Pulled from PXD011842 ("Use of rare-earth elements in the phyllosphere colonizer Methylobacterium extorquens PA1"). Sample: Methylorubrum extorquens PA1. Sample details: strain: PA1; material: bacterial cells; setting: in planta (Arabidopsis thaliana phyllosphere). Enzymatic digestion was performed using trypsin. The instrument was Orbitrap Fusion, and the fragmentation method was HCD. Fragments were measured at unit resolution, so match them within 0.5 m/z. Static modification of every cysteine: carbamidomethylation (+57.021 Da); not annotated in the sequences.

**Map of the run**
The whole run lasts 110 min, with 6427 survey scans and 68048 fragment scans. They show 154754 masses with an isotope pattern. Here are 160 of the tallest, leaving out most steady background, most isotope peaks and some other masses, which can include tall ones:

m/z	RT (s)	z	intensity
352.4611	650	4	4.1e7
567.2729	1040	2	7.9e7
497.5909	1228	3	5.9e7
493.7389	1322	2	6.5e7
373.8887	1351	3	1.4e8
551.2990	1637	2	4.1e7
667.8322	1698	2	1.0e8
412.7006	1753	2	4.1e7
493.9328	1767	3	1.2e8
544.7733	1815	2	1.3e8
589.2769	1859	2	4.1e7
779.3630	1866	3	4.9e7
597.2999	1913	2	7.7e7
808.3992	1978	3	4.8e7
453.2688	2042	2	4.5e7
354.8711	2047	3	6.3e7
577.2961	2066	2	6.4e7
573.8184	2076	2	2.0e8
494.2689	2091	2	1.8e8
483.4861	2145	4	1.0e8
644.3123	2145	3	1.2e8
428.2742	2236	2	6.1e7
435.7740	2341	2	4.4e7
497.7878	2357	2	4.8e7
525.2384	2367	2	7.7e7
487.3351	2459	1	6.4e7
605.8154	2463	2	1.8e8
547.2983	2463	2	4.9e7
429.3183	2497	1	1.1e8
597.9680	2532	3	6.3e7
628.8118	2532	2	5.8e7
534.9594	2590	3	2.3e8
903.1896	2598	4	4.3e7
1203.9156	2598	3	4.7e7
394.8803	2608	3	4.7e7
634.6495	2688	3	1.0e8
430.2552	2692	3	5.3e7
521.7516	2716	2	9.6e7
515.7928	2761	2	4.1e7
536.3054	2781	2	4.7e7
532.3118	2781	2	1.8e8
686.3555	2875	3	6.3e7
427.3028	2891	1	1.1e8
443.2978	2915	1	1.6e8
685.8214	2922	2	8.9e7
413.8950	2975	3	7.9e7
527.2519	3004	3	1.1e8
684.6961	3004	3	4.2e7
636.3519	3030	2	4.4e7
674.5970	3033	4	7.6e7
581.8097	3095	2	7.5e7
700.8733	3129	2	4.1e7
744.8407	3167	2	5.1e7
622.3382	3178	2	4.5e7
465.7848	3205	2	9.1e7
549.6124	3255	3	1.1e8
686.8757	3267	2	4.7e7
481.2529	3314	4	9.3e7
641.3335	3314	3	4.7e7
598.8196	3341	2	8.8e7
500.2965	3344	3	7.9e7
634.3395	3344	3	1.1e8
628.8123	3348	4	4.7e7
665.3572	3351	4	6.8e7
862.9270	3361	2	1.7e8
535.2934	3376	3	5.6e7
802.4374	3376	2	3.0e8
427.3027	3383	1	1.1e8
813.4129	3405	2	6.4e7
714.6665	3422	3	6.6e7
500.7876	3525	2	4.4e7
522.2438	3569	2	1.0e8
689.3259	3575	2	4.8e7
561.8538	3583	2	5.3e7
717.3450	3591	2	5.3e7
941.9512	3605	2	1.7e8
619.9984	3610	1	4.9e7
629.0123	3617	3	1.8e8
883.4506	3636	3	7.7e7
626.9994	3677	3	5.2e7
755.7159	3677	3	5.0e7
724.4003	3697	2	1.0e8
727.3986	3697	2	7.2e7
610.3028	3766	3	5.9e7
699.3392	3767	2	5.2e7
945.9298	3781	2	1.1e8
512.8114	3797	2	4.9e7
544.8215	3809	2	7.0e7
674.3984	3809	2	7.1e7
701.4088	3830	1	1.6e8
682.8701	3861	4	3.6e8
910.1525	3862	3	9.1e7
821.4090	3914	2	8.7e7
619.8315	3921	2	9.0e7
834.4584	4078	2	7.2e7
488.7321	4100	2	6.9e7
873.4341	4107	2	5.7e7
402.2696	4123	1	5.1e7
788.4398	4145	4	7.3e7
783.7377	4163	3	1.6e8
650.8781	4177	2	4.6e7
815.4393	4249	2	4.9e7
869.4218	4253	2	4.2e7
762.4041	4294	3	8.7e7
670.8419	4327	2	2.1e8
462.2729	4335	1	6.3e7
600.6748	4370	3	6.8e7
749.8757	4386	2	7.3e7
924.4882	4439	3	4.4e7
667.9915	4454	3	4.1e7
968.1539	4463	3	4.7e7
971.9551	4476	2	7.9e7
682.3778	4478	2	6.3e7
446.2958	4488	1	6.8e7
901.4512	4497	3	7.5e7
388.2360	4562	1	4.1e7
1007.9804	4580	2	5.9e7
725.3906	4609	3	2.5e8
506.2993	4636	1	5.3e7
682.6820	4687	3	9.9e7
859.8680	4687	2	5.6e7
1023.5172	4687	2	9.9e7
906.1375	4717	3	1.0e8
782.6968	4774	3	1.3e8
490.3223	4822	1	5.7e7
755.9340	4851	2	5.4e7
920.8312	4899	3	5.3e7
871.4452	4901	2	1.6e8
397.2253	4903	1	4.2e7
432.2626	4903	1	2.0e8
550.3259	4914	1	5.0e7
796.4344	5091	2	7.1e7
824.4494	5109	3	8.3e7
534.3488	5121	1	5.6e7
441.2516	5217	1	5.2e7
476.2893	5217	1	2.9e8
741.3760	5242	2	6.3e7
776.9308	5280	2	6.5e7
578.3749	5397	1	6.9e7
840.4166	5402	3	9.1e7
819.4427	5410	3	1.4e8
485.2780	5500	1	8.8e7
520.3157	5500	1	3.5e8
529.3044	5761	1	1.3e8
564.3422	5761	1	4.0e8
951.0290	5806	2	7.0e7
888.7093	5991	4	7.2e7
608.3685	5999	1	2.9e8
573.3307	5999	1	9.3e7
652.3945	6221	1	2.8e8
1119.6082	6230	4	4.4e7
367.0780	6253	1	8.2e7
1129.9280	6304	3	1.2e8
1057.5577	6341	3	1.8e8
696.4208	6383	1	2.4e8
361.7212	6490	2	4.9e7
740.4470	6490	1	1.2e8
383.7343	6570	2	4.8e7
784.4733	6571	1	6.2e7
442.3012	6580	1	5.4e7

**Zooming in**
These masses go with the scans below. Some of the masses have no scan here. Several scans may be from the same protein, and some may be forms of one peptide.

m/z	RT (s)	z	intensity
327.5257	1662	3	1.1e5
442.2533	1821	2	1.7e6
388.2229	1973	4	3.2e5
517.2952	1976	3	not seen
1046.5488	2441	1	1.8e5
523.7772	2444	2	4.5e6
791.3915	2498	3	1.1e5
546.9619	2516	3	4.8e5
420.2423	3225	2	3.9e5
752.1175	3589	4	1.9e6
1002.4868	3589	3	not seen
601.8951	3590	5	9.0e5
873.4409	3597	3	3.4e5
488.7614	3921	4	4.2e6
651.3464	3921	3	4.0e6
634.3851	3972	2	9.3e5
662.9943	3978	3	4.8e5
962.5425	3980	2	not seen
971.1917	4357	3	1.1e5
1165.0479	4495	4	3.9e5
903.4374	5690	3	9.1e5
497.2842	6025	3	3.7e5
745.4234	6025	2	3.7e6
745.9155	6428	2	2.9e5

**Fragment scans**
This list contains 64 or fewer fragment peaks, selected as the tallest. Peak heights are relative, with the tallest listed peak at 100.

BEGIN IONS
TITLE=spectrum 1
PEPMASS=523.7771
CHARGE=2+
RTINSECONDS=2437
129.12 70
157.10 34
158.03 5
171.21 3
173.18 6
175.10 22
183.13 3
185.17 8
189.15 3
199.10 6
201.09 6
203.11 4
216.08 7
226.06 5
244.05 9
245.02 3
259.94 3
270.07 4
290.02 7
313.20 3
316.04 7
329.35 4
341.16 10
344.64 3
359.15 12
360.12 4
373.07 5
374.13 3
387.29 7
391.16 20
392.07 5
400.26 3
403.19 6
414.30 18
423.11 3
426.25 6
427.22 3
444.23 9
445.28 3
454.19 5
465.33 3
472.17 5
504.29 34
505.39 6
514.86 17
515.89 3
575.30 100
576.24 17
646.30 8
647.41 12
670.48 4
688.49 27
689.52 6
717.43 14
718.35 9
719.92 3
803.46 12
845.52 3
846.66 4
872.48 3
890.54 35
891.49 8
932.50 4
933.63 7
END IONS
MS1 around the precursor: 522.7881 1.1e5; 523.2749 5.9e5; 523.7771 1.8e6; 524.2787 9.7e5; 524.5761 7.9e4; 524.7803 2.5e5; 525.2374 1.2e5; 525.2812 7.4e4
Peak assignments: a2 = 129.12, b2 = 157.10, y1 = 175.10, a3 = 216.08, b3-H2O = 226.06, b3 = 244.05, b4-H2O = 341.16, b4 = 359.15, y3 = 391.16, y3 isotope = 392.07, a5 = 444.23, b5-H2O = 454.19, b5 = 472.17, y4 = 504.29, y4 isotope = 505.39, parent-H2O++ = 514.86, y5 = 575.30, y5 isotope = 576.24, y6-H2O = 670.48, y6 = 688.49, y6 isotope = 689.52, y7 = 803.46, y8 = 890.54, y8 isotope = 891.49
Sequence: GVSDIAITDR (very high)
From: Succinate dehydrogenase flavoprotein subunit (KEC54_20315, A0AAX3WE90, Methylorubrum extorquens)

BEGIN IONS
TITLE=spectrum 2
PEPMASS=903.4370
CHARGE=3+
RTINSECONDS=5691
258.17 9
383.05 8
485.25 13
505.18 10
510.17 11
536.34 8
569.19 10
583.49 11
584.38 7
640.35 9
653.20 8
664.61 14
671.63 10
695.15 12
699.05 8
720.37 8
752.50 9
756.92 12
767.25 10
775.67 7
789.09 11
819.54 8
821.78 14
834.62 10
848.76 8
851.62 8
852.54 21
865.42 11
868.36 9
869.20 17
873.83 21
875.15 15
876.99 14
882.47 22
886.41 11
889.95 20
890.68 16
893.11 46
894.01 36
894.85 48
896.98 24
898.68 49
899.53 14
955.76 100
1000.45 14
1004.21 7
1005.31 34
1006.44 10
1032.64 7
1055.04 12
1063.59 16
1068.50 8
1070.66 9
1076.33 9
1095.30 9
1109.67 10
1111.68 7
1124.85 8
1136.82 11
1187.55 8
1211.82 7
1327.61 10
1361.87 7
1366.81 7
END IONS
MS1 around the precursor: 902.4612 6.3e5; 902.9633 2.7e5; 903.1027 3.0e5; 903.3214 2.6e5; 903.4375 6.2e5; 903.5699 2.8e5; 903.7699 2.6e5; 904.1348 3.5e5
Peak assignments: y6 = 653.20, y13++ = 664.61, b17++ = 819.54, y16++ = 821.78, y19++ = 955.76, y20++ = 1005.31, b22-H2O++ = 1068.50, y10 = 1070.66, y13 = 1327.61
Sequence: N[Deamidated]GNPDTVVPGLMALGEAACVSVHGANR with an M+1 precursor (very low) / NGNPDTVVPGLMALGEAACVSVHGAN[Deamidated]R with an M+1 precursor (very low) / NGN[Deamidated]PDTVVPGLMALGEAACVSVHGANR with an M+1 precursor (very low)
From: Succinate dehydrogenase flavoprotein subunit (KEC54_20315, A0AAX3WE90, Methylorubrum extorquens), if the peptide is right

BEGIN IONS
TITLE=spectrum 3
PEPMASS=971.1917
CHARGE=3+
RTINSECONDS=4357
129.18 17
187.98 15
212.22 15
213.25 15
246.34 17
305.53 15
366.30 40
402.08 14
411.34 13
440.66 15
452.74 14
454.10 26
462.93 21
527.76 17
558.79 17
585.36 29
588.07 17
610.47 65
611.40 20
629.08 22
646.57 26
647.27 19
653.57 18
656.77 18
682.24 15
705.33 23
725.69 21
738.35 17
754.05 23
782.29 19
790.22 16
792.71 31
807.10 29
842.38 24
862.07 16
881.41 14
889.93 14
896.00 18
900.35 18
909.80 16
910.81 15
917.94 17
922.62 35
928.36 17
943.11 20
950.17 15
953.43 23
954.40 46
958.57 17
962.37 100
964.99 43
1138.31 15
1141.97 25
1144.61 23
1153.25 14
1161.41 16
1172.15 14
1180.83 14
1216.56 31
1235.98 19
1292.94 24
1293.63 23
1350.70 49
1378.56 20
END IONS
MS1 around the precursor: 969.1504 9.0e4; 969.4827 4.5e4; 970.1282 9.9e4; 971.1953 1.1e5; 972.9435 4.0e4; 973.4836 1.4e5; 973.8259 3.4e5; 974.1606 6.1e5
Peak assignments: no assignments
Sequence: not identified

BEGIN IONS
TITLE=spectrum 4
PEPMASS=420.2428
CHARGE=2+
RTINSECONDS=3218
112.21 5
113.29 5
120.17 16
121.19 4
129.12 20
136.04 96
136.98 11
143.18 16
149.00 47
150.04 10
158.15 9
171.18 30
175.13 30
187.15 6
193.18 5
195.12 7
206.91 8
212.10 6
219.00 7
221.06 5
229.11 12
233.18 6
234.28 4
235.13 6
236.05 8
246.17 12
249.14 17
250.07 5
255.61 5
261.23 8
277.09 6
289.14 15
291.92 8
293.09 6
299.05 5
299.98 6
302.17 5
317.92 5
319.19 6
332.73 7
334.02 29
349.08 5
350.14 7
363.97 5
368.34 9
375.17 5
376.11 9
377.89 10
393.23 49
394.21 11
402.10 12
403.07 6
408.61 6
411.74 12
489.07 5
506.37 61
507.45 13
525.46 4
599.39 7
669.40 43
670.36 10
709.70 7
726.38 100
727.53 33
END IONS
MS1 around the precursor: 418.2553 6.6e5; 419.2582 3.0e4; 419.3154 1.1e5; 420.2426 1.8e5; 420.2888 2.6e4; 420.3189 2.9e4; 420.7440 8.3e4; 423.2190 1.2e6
Peak assignments: imm(F) = 120.17, imm(Y) = 136.04, a2 = 143.18, y1-NH3 = 158.15, b2 = 171.18, y1 = 175.13, y2-NH3 = 229.11, y2 = 246.17, y3 = 393.23, y3 isotope = 394.21, y4 = 506.37, y4 isotope = 507.45, y5 = 669.40, y5 isotope = 670.36, y6 = 726.38, y6 isotope = 727.53
Sequence: IGYLFAR (very high)
From: Phosphate acyltransferase (plsX, A0AAX3WL12, Methylorubrum extorquens)

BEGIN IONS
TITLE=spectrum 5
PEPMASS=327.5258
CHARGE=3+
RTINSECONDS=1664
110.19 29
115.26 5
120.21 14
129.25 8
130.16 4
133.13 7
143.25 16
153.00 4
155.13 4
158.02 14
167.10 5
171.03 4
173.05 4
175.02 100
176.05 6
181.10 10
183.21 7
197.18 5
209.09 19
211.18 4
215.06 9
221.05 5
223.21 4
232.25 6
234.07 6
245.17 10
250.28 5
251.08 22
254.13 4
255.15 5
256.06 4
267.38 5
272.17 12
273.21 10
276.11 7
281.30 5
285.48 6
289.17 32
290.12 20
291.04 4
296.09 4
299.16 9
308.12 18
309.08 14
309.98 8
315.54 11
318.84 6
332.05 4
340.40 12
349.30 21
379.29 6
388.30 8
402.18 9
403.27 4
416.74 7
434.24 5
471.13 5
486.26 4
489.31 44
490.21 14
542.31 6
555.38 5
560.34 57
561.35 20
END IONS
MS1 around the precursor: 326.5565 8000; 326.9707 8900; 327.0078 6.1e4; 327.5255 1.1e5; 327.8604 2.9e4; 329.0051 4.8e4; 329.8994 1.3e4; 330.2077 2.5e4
Peak assignments: imm(H) = 110.19, b2 = 171.03, y1 = 175.02, y2 = 232.25, y5++ = 245.17, y3 = 289.17, y7++ = 349.30, y4 = 402.18, y9++ = 434.24, y5 = 489.31, y5 isotope = 490.21, y6 = 560.34
Sequence: LGLHASIGGR (very high)
From: Glutamate--cysteine ligase (KEC54_04505, A0AAX3WH24, Methylorubrum extorquens)

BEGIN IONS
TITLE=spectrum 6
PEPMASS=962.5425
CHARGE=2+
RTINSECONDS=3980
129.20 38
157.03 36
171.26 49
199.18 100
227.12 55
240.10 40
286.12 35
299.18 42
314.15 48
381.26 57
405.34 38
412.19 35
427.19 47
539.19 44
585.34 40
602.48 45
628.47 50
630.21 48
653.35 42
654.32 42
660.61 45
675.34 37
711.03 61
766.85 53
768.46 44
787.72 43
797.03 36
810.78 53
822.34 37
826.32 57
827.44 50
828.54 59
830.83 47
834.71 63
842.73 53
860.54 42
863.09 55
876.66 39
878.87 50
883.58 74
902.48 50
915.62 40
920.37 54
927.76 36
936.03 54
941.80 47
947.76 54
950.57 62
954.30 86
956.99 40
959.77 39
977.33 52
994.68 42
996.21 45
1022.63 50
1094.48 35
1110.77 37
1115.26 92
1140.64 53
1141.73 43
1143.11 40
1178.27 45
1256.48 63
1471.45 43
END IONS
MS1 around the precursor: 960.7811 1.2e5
Peak assignments: no assignments
Sequence: unassigned

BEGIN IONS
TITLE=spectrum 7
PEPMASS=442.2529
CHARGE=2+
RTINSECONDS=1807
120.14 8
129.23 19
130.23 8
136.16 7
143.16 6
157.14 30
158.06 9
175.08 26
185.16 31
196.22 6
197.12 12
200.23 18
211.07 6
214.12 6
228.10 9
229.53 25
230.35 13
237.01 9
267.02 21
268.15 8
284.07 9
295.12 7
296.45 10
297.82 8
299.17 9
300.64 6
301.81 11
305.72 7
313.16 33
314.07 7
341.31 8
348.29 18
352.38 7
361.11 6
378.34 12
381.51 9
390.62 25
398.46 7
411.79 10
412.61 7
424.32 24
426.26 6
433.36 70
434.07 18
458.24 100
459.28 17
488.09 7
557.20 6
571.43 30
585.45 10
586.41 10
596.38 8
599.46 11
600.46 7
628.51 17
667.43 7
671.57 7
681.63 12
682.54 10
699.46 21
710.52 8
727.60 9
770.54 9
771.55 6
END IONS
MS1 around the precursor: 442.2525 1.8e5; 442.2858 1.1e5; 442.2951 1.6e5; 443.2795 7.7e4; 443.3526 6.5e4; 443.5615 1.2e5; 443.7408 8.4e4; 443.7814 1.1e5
Peak assignments: a2 or y1-H2O = 157.14, y1 = 175.08, b2 = 185.16, b3-H2O = 295.12, b3 = 313.16, y3 = 361.11, b4 = 426.26, parent-H2O++ = 433.36, y4 = 458.24, y4 isotope = 459.28, y5 = 571.43, y6 = 699.46, y7 = 770.54
Sequence: LAQLPGER (very high)
From: Glutamate--cysteine ligase (KEC54_04505, A0AAX3WH24, Methylorubrum extorquens)

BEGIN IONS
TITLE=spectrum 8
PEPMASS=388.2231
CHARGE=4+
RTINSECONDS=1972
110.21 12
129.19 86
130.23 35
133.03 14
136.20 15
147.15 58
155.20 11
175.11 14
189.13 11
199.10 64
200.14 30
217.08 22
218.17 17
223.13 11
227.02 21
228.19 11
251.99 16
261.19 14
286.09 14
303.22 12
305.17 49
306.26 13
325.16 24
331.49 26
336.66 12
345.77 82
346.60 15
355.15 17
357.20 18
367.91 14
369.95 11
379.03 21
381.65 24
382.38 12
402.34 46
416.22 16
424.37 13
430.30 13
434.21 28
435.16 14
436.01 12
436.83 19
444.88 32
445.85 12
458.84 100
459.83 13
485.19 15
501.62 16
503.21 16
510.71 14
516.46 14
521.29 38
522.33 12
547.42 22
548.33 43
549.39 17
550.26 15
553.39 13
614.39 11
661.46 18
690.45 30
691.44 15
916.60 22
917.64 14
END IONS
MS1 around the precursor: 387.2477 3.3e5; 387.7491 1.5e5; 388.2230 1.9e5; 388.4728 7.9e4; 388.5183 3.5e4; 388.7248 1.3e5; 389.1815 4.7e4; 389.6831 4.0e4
Peak assignments: y1-H2O = 129.19, y1 = 147.15, a2 = 199.10, y2 = 218.17, y5++ = 261.19, y3 = 305.17, b5++ = 325.16, y4-H2O or b11+++ = 416.22, b7++ = 430.30, y4 = 434.21, b12+++ = 444.88, b8++ = 458.84, y5-H2O = 503.21, y5 = 521.29, y5 isotope = 522.33, b11-H2O++ = 614.39, b8 = 916.60, b8 isotope = 917.64
Sequence: ILHERLPGISESAK (very high)
From: Succinate dehydrogenase flavoprotein subunit (KEC54_20315, A0AAX3WE90, Methylorubrum extorquens)

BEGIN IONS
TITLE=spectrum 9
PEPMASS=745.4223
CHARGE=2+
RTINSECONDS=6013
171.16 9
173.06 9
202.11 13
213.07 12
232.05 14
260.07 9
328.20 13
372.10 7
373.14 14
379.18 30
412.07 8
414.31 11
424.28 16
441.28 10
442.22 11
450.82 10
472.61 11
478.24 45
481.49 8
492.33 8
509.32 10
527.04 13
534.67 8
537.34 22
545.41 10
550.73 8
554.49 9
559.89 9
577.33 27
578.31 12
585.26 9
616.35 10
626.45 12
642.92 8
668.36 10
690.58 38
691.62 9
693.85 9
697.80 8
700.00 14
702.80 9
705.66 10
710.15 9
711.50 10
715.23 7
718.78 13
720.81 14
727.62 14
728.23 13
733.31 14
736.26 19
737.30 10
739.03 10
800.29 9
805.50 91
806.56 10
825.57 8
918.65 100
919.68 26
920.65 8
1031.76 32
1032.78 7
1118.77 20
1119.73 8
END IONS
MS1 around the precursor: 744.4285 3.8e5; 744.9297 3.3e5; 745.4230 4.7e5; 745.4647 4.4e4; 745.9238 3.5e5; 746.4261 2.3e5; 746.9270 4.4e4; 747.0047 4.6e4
Peak assignments: b2 = 171.16, y2 = 232.05, b4 = 372.10, y3 = 379.18, b5-H2O = 441.28, b5-NH3 = 442.22, y4 = 478.24, y10++ = 559.89, y5 = 577.33, y5 isotope = 578.31, b7-NH3 = 668.36, y6 = 690.58, y6 isotope = 691.62, b8 = 800.29, y7 = 805.50, y7 isotope = 806.56, y8 = 918.65, y8 isotope = 919.68, y9 = 1031.76, y9 isotope = 1032.78, y10 = 1118.77, y10 isotope = 1119.73
Sequence: LGSNSLIDLVVFGR (very high)
From: Succinate dehydrogenase flavoprotein subunit (KEC54_20315, A0AAX3WE90, Methylorubrum extorquens)

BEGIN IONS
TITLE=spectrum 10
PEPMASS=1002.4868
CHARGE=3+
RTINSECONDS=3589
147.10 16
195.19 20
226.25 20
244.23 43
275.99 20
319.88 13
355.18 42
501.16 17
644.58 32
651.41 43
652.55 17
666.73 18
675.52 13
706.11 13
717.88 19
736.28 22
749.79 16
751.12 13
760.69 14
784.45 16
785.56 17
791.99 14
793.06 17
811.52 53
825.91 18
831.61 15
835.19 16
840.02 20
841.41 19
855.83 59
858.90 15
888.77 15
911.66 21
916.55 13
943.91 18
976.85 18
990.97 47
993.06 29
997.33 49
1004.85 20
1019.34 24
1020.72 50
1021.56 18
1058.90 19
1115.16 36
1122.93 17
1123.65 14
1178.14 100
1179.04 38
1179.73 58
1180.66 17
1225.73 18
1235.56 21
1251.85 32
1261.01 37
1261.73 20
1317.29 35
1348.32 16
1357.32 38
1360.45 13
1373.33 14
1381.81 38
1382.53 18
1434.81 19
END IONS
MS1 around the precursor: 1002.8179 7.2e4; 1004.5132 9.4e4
Peak assignments: y1 = 147.10, b2 = 195.19, y2-H2O = 226.25, y2 = 244.23, b6 = 651.41, b18+++ = 706.11, b13++ = 784.45, b14-H2O++ = 825.91, b14++ = 835.19, y15-H2O++ = 911.66, b16++ = 943.91, b18++ = 1058.90, b19++ = 1115.16, y19++ = 1178.14, y20++ = 1235.56, b21-H2O++ = 1251.85, b21++ = 1261.01, b22++ = 1317.29, b23++ = 1381.81, y24++ = 1434.81
Sequence: HGVEIDYRPVHTYTMSNDIQYIEPK (very high)
From: Succinate dehydrogenase flavoprotein subunit (KEC54_20315, A0AAX3WE90, Methylorubrum extorquens)

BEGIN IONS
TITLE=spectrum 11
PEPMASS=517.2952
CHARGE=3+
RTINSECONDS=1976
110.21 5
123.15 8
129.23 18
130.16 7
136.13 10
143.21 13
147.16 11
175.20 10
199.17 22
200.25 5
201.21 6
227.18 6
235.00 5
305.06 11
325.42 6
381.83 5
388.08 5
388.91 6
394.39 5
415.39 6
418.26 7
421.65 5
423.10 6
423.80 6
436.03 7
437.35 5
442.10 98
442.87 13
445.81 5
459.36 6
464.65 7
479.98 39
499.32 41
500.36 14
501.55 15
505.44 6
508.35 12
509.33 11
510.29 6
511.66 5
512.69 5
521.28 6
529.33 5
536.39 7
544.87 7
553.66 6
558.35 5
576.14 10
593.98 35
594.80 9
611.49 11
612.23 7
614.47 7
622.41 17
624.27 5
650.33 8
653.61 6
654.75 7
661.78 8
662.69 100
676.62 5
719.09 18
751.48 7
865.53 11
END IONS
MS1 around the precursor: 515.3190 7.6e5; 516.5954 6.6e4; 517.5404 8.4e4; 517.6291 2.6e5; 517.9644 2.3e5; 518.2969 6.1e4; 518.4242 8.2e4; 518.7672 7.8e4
The same neutral mass as scan 8, in a different charge state and at about the same time. Recurring here: that scan's y1, y3 and y5.
Peak assignments: y1-H2O = 129.23, y1 = 147.16, a2 = 199.17, b2 = 227.18, y3 = 305.06, y12+++ = 442.10, y13+++ = 479.98, y5 = 521.28, y10++ = 529.33, y11++ = 593.98, y12++ = 662.69, y13++ = 719.09
Sequence: ILHERLPGISESAK (very high)
From: Succinate dehydrogenase flavoprotein subunit (KEC54_20315, A0AAX3WE90, Methylorubrum extorquens)

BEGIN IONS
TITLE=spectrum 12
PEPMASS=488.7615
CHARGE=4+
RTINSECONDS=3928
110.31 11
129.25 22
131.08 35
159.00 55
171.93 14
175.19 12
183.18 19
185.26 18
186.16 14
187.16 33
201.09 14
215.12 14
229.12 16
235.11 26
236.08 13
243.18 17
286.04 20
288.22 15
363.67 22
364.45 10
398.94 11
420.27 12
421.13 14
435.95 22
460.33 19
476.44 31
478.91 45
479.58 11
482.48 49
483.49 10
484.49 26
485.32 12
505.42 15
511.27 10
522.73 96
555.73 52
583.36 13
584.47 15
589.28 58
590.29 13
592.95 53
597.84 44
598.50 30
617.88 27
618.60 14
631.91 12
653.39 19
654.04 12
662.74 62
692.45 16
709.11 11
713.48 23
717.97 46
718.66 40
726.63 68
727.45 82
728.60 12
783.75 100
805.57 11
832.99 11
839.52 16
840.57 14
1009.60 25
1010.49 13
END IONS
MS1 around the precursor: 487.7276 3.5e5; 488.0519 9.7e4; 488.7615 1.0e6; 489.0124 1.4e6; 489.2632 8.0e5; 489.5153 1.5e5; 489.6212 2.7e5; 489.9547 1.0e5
Peak assignments: a2 = 131.08, y1 = 175.19, b3 = 288.22, y5++ = 363.67, y6++ = 420.27, y3 = 460.33, parent-H2O++++ = 484.49, y8++ = 505.42, y13+++ = 522.73, y14+++ = 555.73, y4 = 589.28, y4 isotope = 590.29, y10++ = 597.84, y16+++ = 617.88, y11++ = 662.74, y5 or y12++ = 726.63, y13++ = 783.75, y14++ = 832.99, y6 = 839.52, y8 = 1009.60, y8 isotope = 1010.49
Sequence: TGEVLEEGKGLIHEVWR (very high)
From: Succinate dehydrogenase flavoprotein subunit (KEC54_20315, A0AAX3WE90, Methylorubrum extorquens)

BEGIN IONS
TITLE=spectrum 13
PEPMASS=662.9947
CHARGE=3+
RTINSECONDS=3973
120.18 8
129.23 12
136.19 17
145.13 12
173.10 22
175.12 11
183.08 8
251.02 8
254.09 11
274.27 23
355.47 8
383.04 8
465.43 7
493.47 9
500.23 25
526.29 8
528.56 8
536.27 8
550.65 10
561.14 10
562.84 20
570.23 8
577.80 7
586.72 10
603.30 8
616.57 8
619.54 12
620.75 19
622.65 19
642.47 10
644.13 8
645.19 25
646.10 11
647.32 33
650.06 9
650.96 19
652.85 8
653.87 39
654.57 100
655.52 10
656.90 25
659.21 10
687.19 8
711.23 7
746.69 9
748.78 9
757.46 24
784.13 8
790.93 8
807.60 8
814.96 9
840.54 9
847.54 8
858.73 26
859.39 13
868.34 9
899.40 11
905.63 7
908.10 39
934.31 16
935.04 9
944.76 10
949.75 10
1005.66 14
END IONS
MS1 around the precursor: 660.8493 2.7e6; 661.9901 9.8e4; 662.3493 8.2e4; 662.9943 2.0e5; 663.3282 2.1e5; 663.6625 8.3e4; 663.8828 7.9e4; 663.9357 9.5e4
Peak assignments: imm(F) = 120.18, a2 = 145.13, b2 = 173.10, y1 = 175.12, y2 = 274.27, y4 = 500.23, y5 = 647.32, y13++ = 757.46, y14++ = 814.96, y7 = 847.54, y15++ = 858.73, y16++ = 908.10, y9 = 1005.66
Sequence: ATVSDWANHASTVFPEVR (very high)
From: Glutamate--cysteine ligase (KEC54_04505, A0AAX3WH24, Methylorubrum extorquens)

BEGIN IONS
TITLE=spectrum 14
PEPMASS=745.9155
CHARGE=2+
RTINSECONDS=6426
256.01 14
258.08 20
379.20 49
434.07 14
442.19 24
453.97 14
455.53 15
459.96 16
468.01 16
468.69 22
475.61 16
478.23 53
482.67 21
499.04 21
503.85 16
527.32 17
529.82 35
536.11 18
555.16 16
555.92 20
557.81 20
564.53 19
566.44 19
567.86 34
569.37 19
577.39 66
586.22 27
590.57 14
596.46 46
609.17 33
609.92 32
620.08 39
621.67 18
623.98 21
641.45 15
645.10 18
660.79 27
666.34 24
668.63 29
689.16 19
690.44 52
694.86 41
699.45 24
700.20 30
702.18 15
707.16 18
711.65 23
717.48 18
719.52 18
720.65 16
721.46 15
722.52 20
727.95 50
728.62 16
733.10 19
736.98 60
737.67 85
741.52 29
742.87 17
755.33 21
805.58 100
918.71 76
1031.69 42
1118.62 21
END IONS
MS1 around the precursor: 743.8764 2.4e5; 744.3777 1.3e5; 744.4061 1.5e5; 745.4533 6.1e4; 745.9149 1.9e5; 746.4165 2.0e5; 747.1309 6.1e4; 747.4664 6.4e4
Relative to scan 9, this peptide measures about 0.99 Da heavier. Shared peaks include that scan's y3, y4, y5, y6, y7, y8, y9 and y10.
Peak assignments: b3 = 258.08, y3 = 379.20, b5-H2O = 442.19, y8++ = 459.96, y4 = 478.23, y5 = 577.39, y6 = 690.44, parent-H2O++ = 736.98, y7 = 805.58, y8 = 918.71, y9 = 1031.69, y10 = 1118.62
Sequence: LGSN[Deamidated]SLIDLVVFGR (high)
From: Succinate dehydrogenase flavoprotein subunit (KEC54_20315, A0AAX3WE90, Methylorubrum extorquens)

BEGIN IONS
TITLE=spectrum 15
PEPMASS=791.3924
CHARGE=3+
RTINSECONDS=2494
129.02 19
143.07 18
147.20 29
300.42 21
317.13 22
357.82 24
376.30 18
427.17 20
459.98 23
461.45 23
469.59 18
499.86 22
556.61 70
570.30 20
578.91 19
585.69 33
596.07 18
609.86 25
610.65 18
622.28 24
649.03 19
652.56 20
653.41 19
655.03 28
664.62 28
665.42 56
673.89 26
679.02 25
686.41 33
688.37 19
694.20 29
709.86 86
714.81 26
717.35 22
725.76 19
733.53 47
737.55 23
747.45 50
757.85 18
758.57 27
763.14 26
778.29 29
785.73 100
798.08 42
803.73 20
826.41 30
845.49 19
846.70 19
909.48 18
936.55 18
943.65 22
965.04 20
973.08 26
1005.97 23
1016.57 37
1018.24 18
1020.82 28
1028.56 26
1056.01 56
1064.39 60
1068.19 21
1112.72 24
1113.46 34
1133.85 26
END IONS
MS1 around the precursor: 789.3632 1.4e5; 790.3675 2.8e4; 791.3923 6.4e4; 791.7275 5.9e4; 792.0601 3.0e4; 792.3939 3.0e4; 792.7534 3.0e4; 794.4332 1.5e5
Peak assignments: y1 = 147.20, y3 = 317.13, b11++ = 556.61, b16+++ = 570.30, y6 = 665.42, b13++ = 679.02, b19+++ = 686.41, b20+++ = 709.86, b14++ = 747.45, y21+++ = 757.85, y7 = 778.29, parent-H2O+++ = 785.73, b15++ = 798.08, b16-H2O++ = 845.49, y9 = 1016.57, y19++ = 1020.82, b19++ = 1028.56, y20++ = 1056.01, b20++ = 1064.39, b11 or y10-NH3 = 1112.72, b21++ = 1113.46
Sequence: TCAAADRTGHAMLHTLYGQAVK (very high)
From: Succinate dehydrogenase flavoprotein subunit (KEC54_20315, A0AAX3WE90, Methylorubrum extorquens)

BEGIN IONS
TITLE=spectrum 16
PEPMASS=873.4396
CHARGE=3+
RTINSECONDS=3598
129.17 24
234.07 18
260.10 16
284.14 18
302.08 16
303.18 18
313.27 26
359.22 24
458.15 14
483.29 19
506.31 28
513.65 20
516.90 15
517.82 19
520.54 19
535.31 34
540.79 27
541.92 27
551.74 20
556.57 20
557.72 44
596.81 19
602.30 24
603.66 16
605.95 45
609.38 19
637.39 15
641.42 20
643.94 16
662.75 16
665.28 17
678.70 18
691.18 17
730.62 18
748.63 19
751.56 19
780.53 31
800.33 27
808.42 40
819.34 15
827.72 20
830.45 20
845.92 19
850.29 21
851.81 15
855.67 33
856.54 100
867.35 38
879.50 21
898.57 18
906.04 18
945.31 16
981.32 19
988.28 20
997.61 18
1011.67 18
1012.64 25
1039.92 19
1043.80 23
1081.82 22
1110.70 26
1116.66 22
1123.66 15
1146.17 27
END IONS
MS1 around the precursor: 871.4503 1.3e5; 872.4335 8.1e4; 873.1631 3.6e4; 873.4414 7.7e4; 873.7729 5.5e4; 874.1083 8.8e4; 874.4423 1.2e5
Peak assignments: y1-H2O = 129.17, y2 = 234.07, y5++ = 284.14, b3 = 313.27, b5 = 483.29, b10++ = 506.31, y11++ = 540.79, b12++ = 605.95, b13++ = 641.42, b14++ = 691.18, y7 = 751.56, y8 = 808.42, b18++ = 855.67, parent-H2O+++ = 867.35, b19++ = 906.04, b10 = 1011.67
Sequence: AIQAVRDGEAQAAVSAGNTGALMAMSK (high)
From: Phosphate acyltransferase (plsX, A0AAX3WL12, Methylorubrum extorquens)

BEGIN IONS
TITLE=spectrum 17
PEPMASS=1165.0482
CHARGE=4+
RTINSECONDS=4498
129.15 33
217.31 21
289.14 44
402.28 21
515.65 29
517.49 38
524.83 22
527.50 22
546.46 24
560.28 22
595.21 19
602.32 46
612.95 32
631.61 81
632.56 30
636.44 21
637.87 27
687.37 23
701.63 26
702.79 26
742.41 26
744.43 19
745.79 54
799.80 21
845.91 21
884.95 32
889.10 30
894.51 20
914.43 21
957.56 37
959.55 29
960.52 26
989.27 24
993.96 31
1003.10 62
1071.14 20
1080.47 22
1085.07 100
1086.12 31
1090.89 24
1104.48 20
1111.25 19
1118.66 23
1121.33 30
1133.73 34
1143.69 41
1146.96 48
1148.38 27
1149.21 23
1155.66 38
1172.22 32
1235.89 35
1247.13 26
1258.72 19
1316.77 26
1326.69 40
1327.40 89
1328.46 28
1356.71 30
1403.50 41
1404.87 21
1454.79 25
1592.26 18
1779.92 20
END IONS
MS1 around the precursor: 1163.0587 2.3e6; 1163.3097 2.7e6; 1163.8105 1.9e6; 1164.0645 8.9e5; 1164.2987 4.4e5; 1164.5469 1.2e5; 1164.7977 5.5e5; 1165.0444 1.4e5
Peak assignments: no assignments
Sequence: no confident match

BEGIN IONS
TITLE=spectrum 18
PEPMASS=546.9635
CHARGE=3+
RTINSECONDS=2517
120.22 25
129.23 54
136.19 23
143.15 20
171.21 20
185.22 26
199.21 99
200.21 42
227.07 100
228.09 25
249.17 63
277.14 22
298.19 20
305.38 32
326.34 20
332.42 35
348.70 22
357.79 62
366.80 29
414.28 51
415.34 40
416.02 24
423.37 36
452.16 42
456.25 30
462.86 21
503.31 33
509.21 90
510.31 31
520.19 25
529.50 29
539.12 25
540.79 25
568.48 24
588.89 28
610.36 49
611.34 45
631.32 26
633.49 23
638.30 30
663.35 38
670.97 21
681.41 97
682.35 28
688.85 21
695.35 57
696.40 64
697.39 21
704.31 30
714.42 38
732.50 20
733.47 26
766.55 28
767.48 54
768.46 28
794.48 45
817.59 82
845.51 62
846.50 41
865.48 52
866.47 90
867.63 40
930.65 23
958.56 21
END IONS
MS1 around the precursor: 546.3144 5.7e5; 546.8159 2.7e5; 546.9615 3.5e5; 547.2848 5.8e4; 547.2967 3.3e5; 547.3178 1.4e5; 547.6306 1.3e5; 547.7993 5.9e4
Peak assignments: imm(F) = 120.22, imm(Y) = 136.19, b6++ = 366.80, b7++ = 423.37, y4 = 452.16, b4 = 503.31, y5 = 509.21, y5 isotope = 510.31, y6 = 610.36, b5 = 631.32, y7 = 681.41, y7 isotope = 682.35, b6-H2O = 714.42, b6 = 732.50, y8 = 794.48, b7 = 845.51, b7 isotope = 846.50, b8 = 958.56
Sequence: FRAQQTILATGGYGR (very high)
From: Succinate dehydrogenase flavoprotein subunit (KEC54_20315, A0AAX3WE90, Methylorubrum extorquens)

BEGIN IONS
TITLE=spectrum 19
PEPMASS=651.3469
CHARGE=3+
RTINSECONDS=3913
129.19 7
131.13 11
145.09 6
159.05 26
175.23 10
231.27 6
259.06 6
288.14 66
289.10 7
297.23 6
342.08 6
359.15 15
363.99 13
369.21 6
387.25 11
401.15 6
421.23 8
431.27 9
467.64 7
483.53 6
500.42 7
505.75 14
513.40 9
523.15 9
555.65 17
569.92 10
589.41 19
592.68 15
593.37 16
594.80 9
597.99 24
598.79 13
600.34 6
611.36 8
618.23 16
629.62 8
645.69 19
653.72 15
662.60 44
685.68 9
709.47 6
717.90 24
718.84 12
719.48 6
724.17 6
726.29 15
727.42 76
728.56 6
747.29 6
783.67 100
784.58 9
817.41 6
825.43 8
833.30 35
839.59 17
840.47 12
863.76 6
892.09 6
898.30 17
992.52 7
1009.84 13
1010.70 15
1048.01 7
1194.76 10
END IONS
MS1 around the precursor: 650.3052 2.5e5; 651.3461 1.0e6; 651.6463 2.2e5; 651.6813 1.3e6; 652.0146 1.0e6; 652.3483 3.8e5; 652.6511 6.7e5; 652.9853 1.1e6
The same neutral mass as scan 12, in a different charge state and at about the same time. The peaks in common include that scan's y5++, y6, y8, y8++, y10++, y11++, y13++ and y14++.
Peak assignments: a2 = 131.13, y1 = 175.23, b3 = 288.14, a4 = 359.15, y5++ = 363.99, b4-H2O = 369.21, b4 = 387.25, b5 = 500.42, y8++ = 505.75, y4 = 589.41, y10++ = 597.99, b6-H2O = 611.36, parent-H2O+++ = 645.69, y11++ = 662.60, y5-NH3 = 709.47, y12-H2O++ = 717.90, y5 = 726.29, b14++ = 747.29, y13++ = 783.67, y14++ = 833.30, y6 = 839.59, y6 isotope = 840.47, y8-NH3 = 992.52, y8 = 1009.84, y10 = 1194.76
Sequence: TGEVLEEGKGLIHEVWR (very high)
From: Succinate dehydrogenase flavoprotein subunit (KEC54_20315, A0AAX3WE90, Methylorubrum extorquens)

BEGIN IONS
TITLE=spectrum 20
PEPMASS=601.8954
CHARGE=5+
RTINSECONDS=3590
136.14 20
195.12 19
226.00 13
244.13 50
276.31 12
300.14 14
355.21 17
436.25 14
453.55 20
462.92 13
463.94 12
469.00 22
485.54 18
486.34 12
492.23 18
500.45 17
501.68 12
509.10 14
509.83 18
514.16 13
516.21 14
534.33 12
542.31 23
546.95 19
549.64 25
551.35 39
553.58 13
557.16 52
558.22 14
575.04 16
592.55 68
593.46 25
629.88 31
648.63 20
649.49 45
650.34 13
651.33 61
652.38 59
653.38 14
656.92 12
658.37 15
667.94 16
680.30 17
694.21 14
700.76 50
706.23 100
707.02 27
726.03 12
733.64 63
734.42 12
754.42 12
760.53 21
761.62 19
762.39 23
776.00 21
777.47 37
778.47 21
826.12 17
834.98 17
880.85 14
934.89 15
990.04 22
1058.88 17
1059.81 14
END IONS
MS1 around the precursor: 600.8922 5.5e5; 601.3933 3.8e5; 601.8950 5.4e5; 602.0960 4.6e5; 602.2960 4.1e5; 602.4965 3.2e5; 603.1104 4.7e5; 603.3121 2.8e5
The same neutral mass as scan 10, in a different charge state and at about the same time. Recurring here: scan 10's b2, b6, b14++, b18++, b18+++ and y2.
Peak assignments: imm(Y) = 136.14, b2 = 195.12, y2 = 244.13, y3-H2O = 355.21, b9++ = 534.33, b14+++ = 557.16, b16+++ = 629.88, y5 = 649.49, y5 isotope = 650.34, b6 = 651.33, b17+++ = 667.94, b18+++ = 706.23, y6 = 777.47, y6 isotope = 778.47, b14-H2O++ = 826.12, b14++ = 834.98, b18++ = 1058.88
Sequence: HGVEIDYRPVHTYTMSNDIQYIEPK (very high)
From: Succinate dehydrogenase flavoprotein subunit (KEC54_20315, A0AAX3WE90, Methylorubrum extorquens)

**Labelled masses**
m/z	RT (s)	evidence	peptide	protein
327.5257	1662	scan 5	LGLHASIGGR	Glutamate--cysteine ligase (A0AAX3WH24)
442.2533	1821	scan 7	LAQLPGER	Glutamate--cysteine ligase (A0AAX3WH24)
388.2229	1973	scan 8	ILHERLPGISESAK	Succinate dehydrogenase flavoprotein subunit (A0AAX3WE90)
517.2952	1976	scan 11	ILHERLPGISESAK	Succinate dehydrogenase flavoprotein subunit (A0AAX3WE90)
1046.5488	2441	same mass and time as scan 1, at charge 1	GVSDIAITDR	Succinate dehydrogenase flavoprotein subunit (A0AAX3WE90)
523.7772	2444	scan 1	GVSDIAITDR	Succinate dehydrogenase flavoprotein subunit (A0AAX3WE90)
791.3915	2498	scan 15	TCAAADRTGHAMLHTLYGQAVK	Succinate dehydrogenase flavoprotein subunit (A0AAX3WE90)
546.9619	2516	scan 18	FRAQQTILATGGYGR	Succinate dehydrogenase flavoprotein subunit (A0AAX3WE90)
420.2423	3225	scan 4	IGYLFAR	plsX
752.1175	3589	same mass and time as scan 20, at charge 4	HGVEIDYRPVHTYTMSNDIQYIEPK	Succinate dehydrogenase flavoprotein subunit (A0AAX3WE90)
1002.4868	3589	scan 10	HGVEIDYRPVHTYTMSNDIQYIEPK	Succinate dehydrogenase flavoprotein subunit (A0AAX3WE90)
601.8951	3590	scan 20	HGVEIDYRPVHTYTMSNDIQYIEPK	Succinate dehydrogenase flavoprotein subunit (A0AAX3WE90)
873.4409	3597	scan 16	AIQAVRDGEAQAAVSAGNTGALMAMSK	plsX
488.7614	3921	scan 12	TGEVLEEGKGLIHEVWR	Succinate dehydrogenase flavoprotein subunit (A0AAX3WE90)
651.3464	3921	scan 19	TGEVLEEGKGLIHEVWR	Succinate dehydrogenase flavoprotein subunit (A0AAX3WE90)
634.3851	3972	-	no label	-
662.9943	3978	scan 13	ATVSDWANHASTVFPEVR	Glutamate--cysteine ligase (A0AAX3WH24)
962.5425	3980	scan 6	no label	-
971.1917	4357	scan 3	no label	-
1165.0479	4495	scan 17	no label	-
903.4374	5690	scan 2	N[Deamidated]GNPDTVVPGLMALGEAACVSVHGANR with an M+1 precursor (only a guess)	Succinate dehydrogenase flavoprotein subunit (A0AAX3WE90), if the peptide is right
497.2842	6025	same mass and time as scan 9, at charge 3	LGSNSLIDLVVFGR	Succinate dehydrogenase flavoprotein subunit (A0AAX3WE90)
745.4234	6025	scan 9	LGSNSLIDLVVFGR	Succinate dehydrogenase flavoprotein subunit (A0AAX3WE90)
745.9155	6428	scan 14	LGSN[Deamidated]SLIDLVVFGR	Succinate dehydrogenase flavoprotein subunit (A0AAX3WE90)

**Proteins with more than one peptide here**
- Scans 1, 8, 9, 10, 11, 12, 14, 15, 18, 19 and 20: 7 peptides of Succinate dehydrogenase flavoprotein subunit (KEC54_20315, A0AAX3WE90, Methylorubrum extorquens). These scans cover residues 146-167, 205-219, 333-346, 411-424, 487-513 and 577-601 of its 605 residues. Scan 2 may belong here too.
- Scans 4 and 16: 2 peptides of Phosphate acyltransferase (plsX, A0AAX3WL12, Methylorubrum extorquens). These scans cover residues 91-117 and 267-273 of its 352 residues.
- Scans 5, 7 and 13: 3 peptides of Glutamate--cysteine ligase (KEC54_04505, A0AAX3WH24, Methylorubrum extorquens). These scans cover residues 290-315 and 375-384 of its 456 residues.